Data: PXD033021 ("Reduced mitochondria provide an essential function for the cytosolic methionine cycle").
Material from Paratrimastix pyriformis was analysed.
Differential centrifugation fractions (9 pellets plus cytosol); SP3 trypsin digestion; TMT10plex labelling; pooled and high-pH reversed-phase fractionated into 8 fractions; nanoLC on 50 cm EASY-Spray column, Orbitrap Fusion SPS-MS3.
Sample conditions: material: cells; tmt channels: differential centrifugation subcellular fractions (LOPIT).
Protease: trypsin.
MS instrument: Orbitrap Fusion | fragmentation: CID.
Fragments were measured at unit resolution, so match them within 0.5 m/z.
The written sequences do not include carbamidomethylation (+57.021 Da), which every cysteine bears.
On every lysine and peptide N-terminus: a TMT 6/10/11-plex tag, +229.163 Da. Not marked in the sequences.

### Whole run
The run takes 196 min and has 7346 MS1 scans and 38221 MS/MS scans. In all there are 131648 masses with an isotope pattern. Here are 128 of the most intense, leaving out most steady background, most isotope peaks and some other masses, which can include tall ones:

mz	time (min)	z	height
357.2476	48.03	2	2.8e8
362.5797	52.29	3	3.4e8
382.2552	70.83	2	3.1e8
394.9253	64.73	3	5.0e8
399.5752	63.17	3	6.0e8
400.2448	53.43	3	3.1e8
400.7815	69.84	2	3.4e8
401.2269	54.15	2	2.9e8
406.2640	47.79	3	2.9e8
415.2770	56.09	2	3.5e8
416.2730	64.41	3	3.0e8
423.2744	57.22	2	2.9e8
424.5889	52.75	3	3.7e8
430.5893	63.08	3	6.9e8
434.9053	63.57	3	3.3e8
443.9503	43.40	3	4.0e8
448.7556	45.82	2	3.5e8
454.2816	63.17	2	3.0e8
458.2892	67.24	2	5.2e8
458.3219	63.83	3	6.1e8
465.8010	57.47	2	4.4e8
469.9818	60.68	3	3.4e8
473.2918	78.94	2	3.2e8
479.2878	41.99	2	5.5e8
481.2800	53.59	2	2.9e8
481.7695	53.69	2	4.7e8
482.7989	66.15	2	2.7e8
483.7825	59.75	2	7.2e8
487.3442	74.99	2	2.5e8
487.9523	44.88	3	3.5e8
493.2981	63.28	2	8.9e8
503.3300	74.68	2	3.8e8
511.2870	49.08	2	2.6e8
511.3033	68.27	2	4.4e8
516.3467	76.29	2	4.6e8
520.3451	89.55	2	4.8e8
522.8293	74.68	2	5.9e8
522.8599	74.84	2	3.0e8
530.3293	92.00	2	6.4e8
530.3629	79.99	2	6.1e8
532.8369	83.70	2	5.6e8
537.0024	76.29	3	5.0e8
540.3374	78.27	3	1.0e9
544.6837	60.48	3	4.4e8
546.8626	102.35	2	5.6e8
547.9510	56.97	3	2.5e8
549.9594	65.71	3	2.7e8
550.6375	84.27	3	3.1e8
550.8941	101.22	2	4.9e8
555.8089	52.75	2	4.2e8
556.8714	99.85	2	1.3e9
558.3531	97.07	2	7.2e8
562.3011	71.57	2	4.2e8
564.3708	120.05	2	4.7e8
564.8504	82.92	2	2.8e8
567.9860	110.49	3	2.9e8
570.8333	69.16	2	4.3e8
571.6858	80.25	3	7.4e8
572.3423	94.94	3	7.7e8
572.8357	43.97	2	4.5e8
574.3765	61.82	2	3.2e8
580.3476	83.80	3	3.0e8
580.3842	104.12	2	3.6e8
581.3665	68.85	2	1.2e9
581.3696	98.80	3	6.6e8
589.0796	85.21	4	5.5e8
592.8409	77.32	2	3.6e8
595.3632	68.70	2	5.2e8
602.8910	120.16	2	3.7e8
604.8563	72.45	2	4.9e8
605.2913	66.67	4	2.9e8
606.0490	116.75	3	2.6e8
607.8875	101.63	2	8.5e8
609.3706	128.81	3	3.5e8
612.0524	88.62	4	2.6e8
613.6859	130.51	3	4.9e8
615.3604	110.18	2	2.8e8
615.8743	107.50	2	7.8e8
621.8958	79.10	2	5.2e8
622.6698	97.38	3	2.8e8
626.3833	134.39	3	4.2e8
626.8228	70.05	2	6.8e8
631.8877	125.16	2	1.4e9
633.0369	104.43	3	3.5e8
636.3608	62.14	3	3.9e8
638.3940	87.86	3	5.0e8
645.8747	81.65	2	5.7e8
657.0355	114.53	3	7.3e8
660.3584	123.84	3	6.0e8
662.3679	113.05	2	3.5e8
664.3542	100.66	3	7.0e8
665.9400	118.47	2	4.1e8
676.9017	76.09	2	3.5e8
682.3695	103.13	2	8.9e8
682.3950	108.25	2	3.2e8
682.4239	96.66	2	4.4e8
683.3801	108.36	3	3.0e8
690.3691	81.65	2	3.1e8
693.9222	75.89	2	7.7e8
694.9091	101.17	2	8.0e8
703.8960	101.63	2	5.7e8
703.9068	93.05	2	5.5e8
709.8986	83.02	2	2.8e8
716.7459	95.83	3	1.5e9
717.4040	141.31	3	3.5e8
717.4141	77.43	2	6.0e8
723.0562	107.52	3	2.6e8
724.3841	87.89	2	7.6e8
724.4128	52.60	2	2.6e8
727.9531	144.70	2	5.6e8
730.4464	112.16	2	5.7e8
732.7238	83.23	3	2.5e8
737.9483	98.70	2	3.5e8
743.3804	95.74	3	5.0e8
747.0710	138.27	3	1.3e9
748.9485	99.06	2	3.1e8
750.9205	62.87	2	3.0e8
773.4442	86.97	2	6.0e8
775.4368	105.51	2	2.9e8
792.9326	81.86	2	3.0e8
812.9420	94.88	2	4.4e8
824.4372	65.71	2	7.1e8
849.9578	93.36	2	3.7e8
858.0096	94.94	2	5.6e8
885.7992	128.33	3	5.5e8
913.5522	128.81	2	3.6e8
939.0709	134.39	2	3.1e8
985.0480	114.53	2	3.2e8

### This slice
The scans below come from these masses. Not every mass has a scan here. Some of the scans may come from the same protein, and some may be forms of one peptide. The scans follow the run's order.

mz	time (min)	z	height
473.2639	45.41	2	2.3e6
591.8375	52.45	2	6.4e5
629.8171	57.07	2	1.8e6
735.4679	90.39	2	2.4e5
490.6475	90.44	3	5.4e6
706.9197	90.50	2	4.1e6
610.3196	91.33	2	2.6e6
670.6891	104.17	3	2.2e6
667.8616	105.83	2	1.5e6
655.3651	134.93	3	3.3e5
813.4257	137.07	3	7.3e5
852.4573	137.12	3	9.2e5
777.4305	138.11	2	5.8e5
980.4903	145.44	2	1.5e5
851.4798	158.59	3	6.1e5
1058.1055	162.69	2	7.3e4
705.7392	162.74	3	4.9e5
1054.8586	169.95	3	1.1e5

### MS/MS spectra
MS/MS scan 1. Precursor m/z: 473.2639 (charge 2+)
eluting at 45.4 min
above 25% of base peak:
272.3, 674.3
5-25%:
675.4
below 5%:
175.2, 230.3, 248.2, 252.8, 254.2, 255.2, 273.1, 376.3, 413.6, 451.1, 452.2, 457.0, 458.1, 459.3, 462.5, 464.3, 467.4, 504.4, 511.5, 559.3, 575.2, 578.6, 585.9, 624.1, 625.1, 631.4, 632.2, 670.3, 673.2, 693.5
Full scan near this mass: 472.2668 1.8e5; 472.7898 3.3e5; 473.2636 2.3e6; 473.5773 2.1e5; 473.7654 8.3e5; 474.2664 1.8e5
Candidate peptides: no confident match

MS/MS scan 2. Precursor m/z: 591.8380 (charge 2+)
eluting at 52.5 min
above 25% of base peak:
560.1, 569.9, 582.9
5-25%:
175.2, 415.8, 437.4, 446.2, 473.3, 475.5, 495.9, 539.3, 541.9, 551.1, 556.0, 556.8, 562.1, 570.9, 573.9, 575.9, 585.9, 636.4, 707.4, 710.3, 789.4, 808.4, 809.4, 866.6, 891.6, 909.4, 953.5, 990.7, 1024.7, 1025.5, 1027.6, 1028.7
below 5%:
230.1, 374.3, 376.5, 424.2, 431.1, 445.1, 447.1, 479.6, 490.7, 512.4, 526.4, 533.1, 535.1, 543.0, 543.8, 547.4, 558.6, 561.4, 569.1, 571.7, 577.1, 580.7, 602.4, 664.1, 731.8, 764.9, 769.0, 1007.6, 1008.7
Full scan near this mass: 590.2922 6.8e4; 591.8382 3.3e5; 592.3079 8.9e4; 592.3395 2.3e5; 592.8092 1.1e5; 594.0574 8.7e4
Candidate peptides:
1) SGVYATTVR, high
Protein: Uncharacterized protein (PAPYR_4777, A0ABQ8UPI6)
Fragment assignments:
- y1+, 175.2
- y5+, 547.4
- y6+, 710.3
- y8+, 866.6
- b2+, 374.3
- b3+, 473.3
- b4+, 636.4
- b5+, 707.4
- b6+, 808.4
- b7+, 909.4
- b8+, 1008.7
- b7-H2O+, 891.6
- precursor-H2O++, 582.9

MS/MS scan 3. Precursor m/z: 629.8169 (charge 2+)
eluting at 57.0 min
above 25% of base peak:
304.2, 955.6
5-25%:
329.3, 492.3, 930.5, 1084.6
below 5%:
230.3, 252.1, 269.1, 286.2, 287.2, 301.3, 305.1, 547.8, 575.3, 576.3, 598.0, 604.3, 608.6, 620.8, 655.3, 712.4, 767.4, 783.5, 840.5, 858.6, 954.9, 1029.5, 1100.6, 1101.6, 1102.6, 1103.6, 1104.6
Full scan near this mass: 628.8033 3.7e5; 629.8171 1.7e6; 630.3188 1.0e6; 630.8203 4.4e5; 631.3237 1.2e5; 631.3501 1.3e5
Candidate peptides:
1) VYYGAGDER, high
Protein: Uncharacterized protein (PAPYR_4777, A0ABQ8UPI6)
Fragment assignments:
- y2+, 304.2
- y6+, 604.3
- y7+, 767.4
- y8+, 930.5
- b1+, 329.3
- b2+, 492.3
- b3+, 655.3
- b4+, 712.4
- b5+, 783.5
- b6+, 840.5
- b7+, 955.6
- b8+, 1084.6
- y2-H2O+, 286.2
- y2-NH3+, 287.2
- a1+, 301.3
- precursor-H2O++, 620.8

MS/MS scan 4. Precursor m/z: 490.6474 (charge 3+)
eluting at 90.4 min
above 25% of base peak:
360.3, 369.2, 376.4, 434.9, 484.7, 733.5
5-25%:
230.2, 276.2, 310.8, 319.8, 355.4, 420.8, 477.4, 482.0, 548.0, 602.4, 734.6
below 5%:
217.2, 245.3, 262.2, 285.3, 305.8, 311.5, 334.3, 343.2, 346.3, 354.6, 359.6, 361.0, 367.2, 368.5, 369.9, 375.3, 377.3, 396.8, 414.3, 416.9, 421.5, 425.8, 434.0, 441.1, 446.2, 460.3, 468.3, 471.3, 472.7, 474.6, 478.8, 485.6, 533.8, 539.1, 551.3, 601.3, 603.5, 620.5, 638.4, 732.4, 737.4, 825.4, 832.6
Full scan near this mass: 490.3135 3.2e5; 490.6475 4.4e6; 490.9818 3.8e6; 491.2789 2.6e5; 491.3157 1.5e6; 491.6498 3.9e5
Candidate peptides:
1) IAHSVMLLK, high
Protein: Proteasome subunit beta (PAPYR_10881, A0ABQ8UAQ3)
Fragment assignments:
- y1+, 376.4
- y3+, 602.4
- y4+, 733.5
- y4++, 367.2
- b2+, 414.3
- b3+, 551.3
- b3++, 276.2
- b4+, 638.4
- b4++, 319.8
- b5+, 737.4
- b5++, 369.2
- b6++, 434.9
- b8++, 548.0
- b4-H2O++, 310.8
- b5-H2O++, 360.3
- precursor-H2O+++, 484.7
- y1+ isotope, 377.3
- y3+ isotope, 603.5
- y4+ isotope, 734.6

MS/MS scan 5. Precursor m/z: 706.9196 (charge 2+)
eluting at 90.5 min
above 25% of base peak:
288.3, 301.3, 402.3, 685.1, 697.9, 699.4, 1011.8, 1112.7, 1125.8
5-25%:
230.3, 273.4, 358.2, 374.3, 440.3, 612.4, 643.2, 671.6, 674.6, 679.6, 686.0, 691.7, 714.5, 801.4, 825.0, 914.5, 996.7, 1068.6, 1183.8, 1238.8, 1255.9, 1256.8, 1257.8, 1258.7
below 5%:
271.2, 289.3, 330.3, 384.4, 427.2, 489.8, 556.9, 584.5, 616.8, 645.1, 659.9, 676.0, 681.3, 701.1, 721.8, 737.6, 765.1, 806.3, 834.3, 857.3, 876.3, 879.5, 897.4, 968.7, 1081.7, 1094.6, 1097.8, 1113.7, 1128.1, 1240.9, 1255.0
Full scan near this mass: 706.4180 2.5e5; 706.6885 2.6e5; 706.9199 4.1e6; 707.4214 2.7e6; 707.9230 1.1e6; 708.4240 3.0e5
Candidate peptides:
1) ATPLSPTVELR, high
Protein: DNA sliding clamp PCNA (PAPYR_8412, A0ABQ8UAP4)
Fragment assignments:
- y2+, 288.3
- y6+, 714.5
- y7+, 801.4
- y8+, 914.5
- y9+, 1011.8
- y10+, 1112.7
- y10++, 556.9
- b1+, 301.3
- b2+, 402.3
- b4+, 612.4
- b5+, 699.4
- b8+, 996.7
- b9+, 1125.8
- b10+, 1238.8
- y2-NH3+, 271.2
- y10-H2O+, 1094.6
- b2-H2O+, 384.4
- b7-H2O+, 879.5
- a1+, 273.4
- a2+, 374.3
- a4+, 584.5
- a5+, 671.6
- a8+, 968.7
- a9+, 1097.8
- precursor-H2O++, 697.9
- y10+ isotope, 1113.7

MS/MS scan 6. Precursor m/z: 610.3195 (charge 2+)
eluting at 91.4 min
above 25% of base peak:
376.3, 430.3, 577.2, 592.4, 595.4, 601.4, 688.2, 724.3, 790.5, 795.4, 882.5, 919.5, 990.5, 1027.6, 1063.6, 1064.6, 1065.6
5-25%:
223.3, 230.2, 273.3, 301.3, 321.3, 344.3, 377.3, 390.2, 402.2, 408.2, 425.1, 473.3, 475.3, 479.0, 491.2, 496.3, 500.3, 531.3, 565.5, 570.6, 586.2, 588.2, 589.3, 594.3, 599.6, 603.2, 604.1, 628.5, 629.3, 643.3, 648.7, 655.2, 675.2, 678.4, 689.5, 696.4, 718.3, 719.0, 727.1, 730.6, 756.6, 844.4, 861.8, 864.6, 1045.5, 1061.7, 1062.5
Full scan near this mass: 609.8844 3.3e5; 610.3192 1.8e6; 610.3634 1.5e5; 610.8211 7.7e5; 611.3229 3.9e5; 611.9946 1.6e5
Candidate peptides:
1) AEFFASYR, high
Protein: DNA sliding clamp PCNA (PAPYR_8412, A0ABQ8UAP4)
Fragment assignments:
- y3+, 425.1
- y4+, 496.3
- y5+, 643.3
- y6+, 790.5
- y7+, 919.5
- b1+, 301.3
- b2+, 430.3
- b3+, 577.2
- b4+, 724.3
- b5+, 795.4
- b6+, 882.5
- b7+, 1045.5
- y2-NH3+, 321.3
- y3-NH3+, 408.2
- b6-H2O+, 864.6
- b7-H2O+, 1027.6
- a1+, 273.3
- a2+, 402.2
- precursor-H2O++, 601.4

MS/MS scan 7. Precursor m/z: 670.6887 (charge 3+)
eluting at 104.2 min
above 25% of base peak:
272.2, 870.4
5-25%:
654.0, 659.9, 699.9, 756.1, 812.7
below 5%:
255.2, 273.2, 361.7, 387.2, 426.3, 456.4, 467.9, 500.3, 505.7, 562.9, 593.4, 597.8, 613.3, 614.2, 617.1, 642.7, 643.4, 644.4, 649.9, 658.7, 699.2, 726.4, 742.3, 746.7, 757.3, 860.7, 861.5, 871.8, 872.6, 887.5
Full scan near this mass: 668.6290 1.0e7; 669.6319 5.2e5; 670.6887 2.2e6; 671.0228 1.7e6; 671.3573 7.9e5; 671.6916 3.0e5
Candidate peptides:
1) LLHEETGDCLLLDPR, high
Protein: Uncharacterized protein (PAPYR_2431, A0ABQ8UTG7)
Fragment assignments:
- y2+, 272.2
- b3+, 593.4
- b5++, 426.3
- b8++, 562.9
- b10++, 699.2
- b11++, 756.1
- b12++, 812.7
- b13++, 870.4

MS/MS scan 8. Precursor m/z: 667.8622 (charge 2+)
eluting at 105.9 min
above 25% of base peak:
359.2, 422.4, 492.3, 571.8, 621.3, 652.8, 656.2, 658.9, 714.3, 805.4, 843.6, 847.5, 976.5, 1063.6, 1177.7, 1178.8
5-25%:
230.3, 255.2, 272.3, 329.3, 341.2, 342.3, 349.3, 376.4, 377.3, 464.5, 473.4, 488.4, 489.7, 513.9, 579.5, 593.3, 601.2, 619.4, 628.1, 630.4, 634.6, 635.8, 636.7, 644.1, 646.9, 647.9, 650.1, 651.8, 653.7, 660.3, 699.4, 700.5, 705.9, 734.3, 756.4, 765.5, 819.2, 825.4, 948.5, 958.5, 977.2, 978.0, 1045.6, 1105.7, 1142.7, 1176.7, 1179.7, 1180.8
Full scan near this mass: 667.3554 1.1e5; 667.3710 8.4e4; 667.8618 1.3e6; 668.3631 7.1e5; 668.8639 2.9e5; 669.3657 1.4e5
Candidate peptides:
1) FDELIESPR, high
Protein: Protein kinase domain-containing protein (PAPYR_3604, A0ABQ8UU12)
Fragment assignments:
- y2+, 272.3
- y3+, 359.2
- y4+, 488.4
- y7+, 843.6
- y7++, 422.4
- y8+, 958.5
- b2+, 492.3
- b3+, 621.3
- b5+, 847.5
- b6+, 976.5
- b7+, 1063.6
- y2-NH3+, 255.2
- y3-H2O+, 341.2
- y3-NH3+, 342.3
- b7-H2O+, 1045.6
- b8-H2O+, 1142.7
- a1+, 349.3
- a3+, 593.3
- a6+, 948.5
- precursor-H2O++, 658.9

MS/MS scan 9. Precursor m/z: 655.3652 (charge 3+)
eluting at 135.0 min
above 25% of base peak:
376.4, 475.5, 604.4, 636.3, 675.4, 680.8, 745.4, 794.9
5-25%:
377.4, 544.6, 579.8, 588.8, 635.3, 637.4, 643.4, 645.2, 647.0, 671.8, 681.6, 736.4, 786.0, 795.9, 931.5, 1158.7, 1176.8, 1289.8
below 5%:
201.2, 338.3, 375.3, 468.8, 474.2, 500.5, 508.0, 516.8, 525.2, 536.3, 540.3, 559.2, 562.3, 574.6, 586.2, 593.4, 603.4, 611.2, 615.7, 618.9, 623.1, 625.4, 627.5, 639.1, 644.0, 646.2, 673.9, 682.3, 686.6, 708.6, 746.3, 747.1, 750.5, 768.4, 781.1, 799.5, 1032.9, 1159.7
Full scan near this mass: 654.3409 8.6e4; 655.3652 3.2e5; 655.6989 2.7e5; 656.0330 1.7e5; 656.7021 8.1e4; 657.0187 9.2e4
Candidate peptides:
1) YFLDYTGSLAEVK, high
Protein: Proteasome subunit beta (PAPYR_10881, A0ABQ8UAQ3)
Fragment assignments:
- y1+, 376.4
- y2+, 475.5
- y3+, 604.4
- y4+, 675.4
- y4++, 338.3
- b5+, 931.5
- b8+, 1176.8
- b8++, 588.8
- b9+, 1289.8
- b9++, 645.2
- b10++, 680.8
- b11++, 745.4
- b12++, 794.9
- b4-H2O+, 750.5
- b8-H2O+, 1158.7
- b8-H2O++, 579.8
- b9-H2O++, 636.3
- b11-H2O++, 736.4
- y1+ isotope, 377.4
- b8-H2O+ isotope, 1159.7

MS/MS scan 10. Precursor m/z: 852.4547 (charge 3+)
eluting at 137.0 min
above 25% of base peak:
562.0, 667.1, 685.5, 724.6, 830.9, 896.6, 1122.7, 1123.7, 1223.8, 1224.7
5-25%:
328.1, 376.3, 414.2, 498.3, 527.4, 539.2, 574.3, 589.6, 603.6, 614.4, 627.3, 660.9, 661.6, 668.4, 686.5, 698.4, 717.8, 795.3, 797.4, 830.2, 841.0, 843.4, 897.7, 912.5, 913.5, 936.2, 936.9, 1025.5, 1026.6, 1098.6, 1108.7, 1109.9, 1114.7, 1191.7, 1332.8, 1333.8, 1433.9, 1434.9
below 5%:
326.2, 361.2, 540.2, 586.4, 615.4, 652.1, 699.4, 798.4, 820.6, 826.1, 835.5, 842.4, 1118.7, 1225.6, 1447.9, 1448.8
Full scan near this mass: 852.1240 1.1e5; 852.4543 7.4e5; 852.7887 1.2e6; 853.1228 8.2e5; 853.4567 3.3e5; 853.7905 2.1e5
Candidate peptides:
1) ALLSAPNPDDPLPLDVAEHWR, high
Protein: Protein farnesyltransferase/geranylgeranyltransferase type-1 subunit alpha (PAPYR_7841, A0ABQ8UEK9)
Fragment assignments:
- y2+, 361.2
- y3+, 498.3
- y4+, 627.3
- y5+, 698.4
- y6+, 797.4
- y7+, 912.5
- y8+, 1025.5
- y9+, 1122.7
- y9++, 562.0
- y11+, 1332.8
- y11++, 667.1
- y12+, 1447.9
- y12++, 724.6
- y16++, 936.2
- b3+, 527.4
- b4+, 614.4
- b5+, 685.5
- b7+, 896.6
- b9+, 1108.7
- b10+, 1223.8
- b11++, 660.9
- b12+, 1433.9
- b12++, 717.8
- b19++, 1098.6
- b10-H2O++, 603.6
- b11-H2O++, 652.1
- b4+ isotope, 615.4
- b5+ isotope, 686.5
- y5+ isotope, 699.4
- y6+ isotope, 798.4
- b7+ isotope, 897.7
- y7+ isotope, 913.5
- b9+ isotope, 1109.9
- y9+ isotope, 1123.7
- b10+ isotope, 1224.7
- y11+ isotope, 1333.8
- b12+ isotope, 1434.9
- y12+ isotope, 1448.8

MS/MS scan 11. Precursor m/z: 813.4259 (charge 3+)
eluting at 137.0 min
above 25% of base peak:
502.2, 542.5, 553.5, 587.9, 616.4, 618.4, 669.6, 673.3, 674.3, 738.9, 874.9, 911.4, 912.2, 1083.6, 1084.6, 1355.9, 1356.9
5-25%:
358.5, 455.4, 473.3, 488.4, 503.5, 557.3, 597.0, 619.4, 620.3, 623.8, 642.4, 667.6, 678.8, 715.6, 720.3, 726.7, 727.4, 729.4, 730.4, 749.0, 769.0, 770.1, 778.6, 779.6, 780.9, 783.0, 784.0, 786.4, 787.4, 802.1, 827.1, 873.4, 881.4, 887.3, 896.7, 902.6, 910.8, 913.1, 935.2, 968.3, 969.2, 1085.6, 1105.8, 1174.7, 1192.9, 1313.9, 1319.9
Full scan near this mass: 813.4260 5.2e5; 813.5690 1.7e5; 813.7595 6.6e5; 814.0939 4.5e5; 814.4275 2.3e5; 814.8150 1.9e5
Candidate peptides:
1) MGSLPPPPVSYPLSLGNPDDR, high
Protein: Uncharacterized protein (PAPYR_4777, A0ABQ8UPI6)
Fragment assignments:
- y4+, 502.2
- y5+, 616.4
- y6+, 673.3
- y7+, 786.4
- y8+, 873.4
- y10+, 1083.6
- y10++, 542.5
- y11++, 623.8
- y12++, 667.6
- y17++, 911.4
- b4+, 618.4
- b5++, 358.5
- b7++, 455.4
- b9+, 1105.8
- b9++, 553.5
- b10++, 597.0
- b11+, 1355.9
- b14++, 827.1
- b16++, 912.2
- b10-H2O+, 1174.7
- b10-H2O++, 587.9
- b11-H2O++, 669.6
- b4+ isotope, 619.4
- y6+ isotope, 674.3
- y10+ isotope, 1084.6
- b11+ isotope, 1356.9

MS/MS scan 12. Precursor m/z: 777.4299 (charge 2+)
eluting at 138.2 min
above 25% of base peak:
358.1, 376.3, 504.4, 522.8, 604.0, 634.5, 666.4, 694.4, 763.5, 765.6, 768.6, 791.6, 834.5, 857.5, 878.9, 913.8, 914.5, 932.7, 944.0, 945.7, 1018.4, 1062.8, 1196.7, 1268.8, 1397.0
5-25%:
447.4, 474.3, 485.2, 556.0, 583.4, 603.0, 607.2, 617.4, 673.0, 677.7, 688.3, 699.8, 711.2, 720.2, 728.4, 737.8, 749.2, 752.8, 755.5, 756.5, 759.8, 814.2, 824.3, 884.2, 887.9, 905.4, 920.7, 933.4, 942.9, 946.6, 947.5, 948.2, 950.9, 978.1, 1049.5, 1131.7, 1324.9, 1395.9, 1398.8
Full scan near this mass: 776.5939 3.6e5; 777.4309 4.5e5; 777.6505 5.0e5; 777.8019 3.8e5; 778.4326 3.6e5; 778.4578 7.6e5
Candidate peptides:
1) QFEEAIALFTR, high
Protein: Peptidase c14 caspase catalytic subunit p20 (PAPYR_9199, A0ABQ8U8X9)
Fragment assignments:
- y7+, 791.6
- y8+, 920.7
- y9+, 1049.5
- y10+, 1196.7
- b3+, 634.5
- b4+, 763.5
- b5+, 834.5
- b6+, 947.5
- b8+, 1131.7
- b3-NH3+, 617.4
- precursor-H2O++, 768.6

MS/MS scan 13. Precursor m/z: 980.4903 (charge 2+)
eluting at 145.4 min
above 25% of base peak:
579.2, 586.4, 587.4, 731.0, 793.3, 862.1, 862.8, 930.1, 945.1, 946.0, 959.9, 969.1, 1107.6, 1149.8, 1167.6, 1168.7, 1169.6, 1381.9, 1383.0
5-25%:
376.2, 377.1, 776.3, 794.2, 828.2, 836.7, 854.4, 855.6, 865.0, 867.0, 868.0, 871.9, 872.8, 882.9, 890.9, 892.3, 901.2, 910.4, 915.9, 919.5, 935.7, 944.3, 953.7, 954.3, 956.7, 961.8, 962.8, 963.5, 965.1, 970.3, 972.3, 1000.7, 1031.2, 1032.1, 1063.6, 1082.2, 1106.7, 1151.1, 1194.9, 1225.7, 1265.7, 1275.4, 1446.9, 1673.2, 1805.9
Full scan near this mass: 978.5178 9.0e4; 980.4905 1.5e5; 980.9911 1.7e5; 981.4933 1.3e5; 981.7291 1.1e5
Candidate peptides:
1) FSDVDLAEMAYNSIR, fairly high
Protein: AMP deaminase (PAPYR_3550, A0ABQ8UMY7)
Fragment assignments:
- y7+, 854.4
- y10+, 1167.6
- b3+, 579.2
- b5+, 793.3
- b8+, 1106.7
- precursor-NH3++, 972.3

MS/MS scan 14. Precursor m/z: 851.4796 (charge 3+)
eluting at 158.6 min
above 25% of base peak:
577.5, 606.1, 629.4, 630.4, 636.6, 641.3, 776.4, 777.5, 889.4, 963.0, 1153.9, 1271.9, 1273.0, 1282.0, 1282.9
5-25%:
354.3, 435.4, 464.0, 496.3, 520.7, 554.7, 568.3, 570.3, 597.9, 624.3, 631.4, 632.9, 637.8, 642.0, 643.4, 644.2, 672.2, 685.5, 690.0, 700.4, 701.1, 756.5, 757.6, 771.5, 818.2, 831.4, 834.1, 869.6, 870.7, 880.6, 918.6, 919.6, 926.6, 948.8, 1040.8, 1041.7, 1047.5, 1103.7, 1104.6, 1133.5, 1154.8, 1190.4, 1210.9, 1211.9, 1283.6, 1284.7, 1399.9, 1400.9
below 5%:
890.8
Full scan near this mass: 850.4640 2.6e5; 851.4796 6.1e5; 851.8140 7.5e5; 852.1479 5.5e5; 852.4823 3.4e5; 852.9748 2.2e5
Candidate peptides:
1) VAAVDALGNIGAPAGQAAFPMLLR, high
Protein: Uncharacterized protein (PAPYR_2431, A0ABQ8UTG7)
Fragment assignments:
- y5+, 629.4
- y6+, 776.4
- y8+, 918.6
- y10+, 1103.7
- y12+, 1271.9
- y12++, 636.6
- y13++, 672.2
- y14+, 1399.9
- y14++, 700.4
- b4+, 570.3
- b5+, 685.5
- b6+, 756.5
- b7+, 869.6
- b7++, 435.4
- b8+, 926.6
- b8++, 464.0
- b9+, 1040.8
- b10+, 1153.9
- b10++, 577.5
- b11+, 1210.9
- b11++, 606.1
- b12+, 1282.0
- b12++, 641.3
- b13++, 690.0
- b16++, 818.2
- b18++, 889.4
- b19++, 963.0
- b22++, 1133.5
- y5+ isotope, 630.4
- b6+ isotope, 757.6
- b7+ isotope, 870.7
- y8+ isotope, 919.6
- y10+ isotope, 1104.6
- b10+ isotope, 1154.8
- y12+ isotope, 1273.0
- b12+ isotope, 1282.9
- y14+ isotope, 1400.9

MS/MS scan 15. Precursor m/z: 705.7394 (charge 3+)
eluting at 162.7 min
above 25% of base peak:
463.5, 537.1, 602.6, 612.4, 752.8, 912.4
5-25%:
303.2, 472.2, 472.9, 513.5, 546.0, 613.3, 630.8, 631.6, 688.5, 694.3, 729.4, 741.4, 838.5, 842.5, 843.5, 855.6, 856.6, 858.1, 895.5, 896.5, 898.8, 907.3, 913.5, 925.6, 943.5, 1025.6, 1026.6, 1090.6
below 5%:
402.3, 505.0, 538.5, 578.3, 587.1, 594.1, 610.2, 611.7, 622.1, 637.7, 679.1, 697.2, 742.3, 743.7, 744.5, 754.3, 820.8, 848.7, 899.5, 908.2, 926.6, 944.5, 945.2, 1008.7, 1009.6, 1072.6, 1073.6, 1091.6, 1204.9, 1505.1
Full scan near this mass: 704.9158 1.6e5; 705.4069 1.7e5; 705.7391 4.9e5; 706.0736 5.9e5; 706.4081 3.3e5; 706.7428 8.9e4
Candidate peptides:
1) LESAVLTFLGNEPLVQR, high
Protein: Uncharacterized protein (PAPYR_2431, A0ABQ8UTG7)
Fragment assignments:
- y2+, 303.2
- y3+, 402.3
- y5+, 612.4
- y6+, 741.4
- y7+, 855.6
- y8+, 912.4
- y9+, 1025.6
- y9++, 513.5
- y10++, 587.1
- y12++, 694.3
- b2+, 472.2
- b5+, 729.4
- b6+, 842.5
- b7+, 943.5
- b8+, 1090.6
- b8++, 546.0
- b9++, 602.6
- b10++, 630.8
- b12++, 752.8
- b15++, 907.3
- y7-NH3+, 838.5
- y8-NH3+, 895.5
- b7-H2O+, 925.6
- b8-H2O+, 1072.6
- b8-H2O++, 537.1
- y5+ isotope, 613.3
- y6+ isotope, 742.3
- y7+ isotope, 856.6
- y8-NH3+ isotope, 896.5
- y8+ isotope, 913.5
- b7-H2O+ isotope, 926.6
- y9+ isotope, 1026.6
- b8+ isotope, 1091.6

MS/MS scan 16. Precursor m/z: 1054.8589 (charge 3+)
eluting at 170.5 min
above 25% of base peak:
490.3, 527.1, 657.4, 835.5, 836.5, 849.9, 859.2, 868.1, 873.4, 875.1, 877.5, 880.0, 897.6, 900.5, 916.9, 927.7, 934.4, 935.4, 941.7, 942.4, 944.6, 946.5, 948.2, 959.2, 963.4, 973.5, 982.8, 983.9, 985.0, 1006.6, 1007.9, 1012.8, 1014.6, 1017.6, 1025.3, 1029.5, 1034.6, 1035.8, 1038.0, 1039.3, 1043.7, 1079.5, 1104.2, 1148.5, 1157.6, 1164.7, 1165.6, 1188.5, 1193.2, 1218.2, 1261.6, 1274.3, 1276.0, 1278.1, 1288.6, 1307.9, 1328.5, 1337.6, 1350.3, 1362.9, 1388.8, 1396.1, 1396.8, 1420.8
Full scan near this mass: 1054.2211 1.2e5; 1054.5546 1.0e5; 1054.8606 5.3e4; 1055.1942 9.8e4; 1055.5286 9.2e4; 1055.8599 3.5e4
Candidate peptides: no confident match

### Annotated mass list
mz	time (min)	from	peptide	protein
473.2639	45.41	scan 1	unassigned	-
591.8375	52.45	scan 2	SGVYATTVR	Uncharacterized protein (A0ABQ8UPI6)
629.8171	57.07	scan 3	VYYGAGDER	Uncharacterized protein (A0ABQ8UPI6)
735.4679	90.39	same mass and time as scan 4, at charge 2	IAHSVMLLK	Proteasome subunit beta (A0ABQ8UAQ3)
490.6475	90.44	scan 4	IAHSVMLLK	Proteasome subunit beta (A0ABQ8UAQ3)
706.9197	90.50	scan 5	ATPLSPTVELR	DNA sliding clamp PCNA (A0ABQ8UAP4)
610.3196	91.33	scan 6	AEFFASYR	DNA sliding clamp PCNA (A0ABQ8UAP4)
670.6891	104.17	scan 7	LLHEETGDCLLLDPR	Uncharacterized protein (A0ABQ8UTG7)
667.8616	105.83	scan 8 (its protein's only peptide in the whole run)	FDELIESPR	Protein kinase domain-containing protein (A0ABQ8UU12) (rests on one peptide)
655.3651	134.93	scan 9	YFLDYTGSLAEVK	Proteasome subunit beta (A0ABQ8UAQ3)
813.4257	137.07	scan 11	MGSLPPPPVSYPLSLGNPDDR	Uncharacterized protein (A0ABQ8UPI6)
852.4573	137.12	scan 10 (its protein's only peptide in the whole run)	ALLSAPNPDDPLPLDVAEHWR	Protein farnesyltransferase/geranylgeranyltransferase type-1 subunit alpha (A0ABQ8UEK9) (rests on one peptide)
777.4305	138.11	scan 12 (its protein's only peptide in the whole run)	QFEEAIALFTR	Peptidase c14 caspase catalytic subunit p20 (A0ABQ8U8X9) (rests on one peptide)
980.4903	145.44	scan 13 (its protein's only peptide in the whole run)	FSDVDLAEMAYNSIR	AMP deaminase (A0ABQ8UMY7) (rests on one peptide)
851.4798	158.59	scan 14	VAAVDALGNIGAPAGQAAFPMLLR	Uncharacterized protein (A0ABQ8UTG7)
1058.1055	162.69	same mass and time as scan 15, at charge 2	LESAVLTFLGNEPLVQR	Uncharacterized protein (A0ABQ8UTG7)
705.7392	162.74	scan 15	LESAVLTFLGNEPLVQR	Uncharacterized protein (A0ABQ8UTG7)
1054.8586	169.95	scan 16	unassigned	-

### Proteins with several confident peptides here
- Scans 2, 3 and 11: 3 peptides of Uncharacterized protein (PAPYR_4777, A0ABQ8UPI6). These scans cover residues 126-146, 385-393 and 892-900 of its 916 residues.
- Scans 4 and 9: 2 peptides of Proteasome subunit beta (PAPYR_10881, A0ABQ8UAQ3). These scans cover residues 21-29 and 114-126 of its 199 residues.
- Scans 5 and 6: 2 peptides of DNA sliding clamp PCNA (PAPYR_8412, A0ABQ8UAP4). These scans cover residues 54-61 and 217-227 of its 276 residues.
- Scans 7, 14 and 15: 3 peptides of Uncharacterized protein (PAPYR_2431, A0ABQ8UTG7). These scans cover residues 280-296, 405-419 and 559-582 of its 754 residues.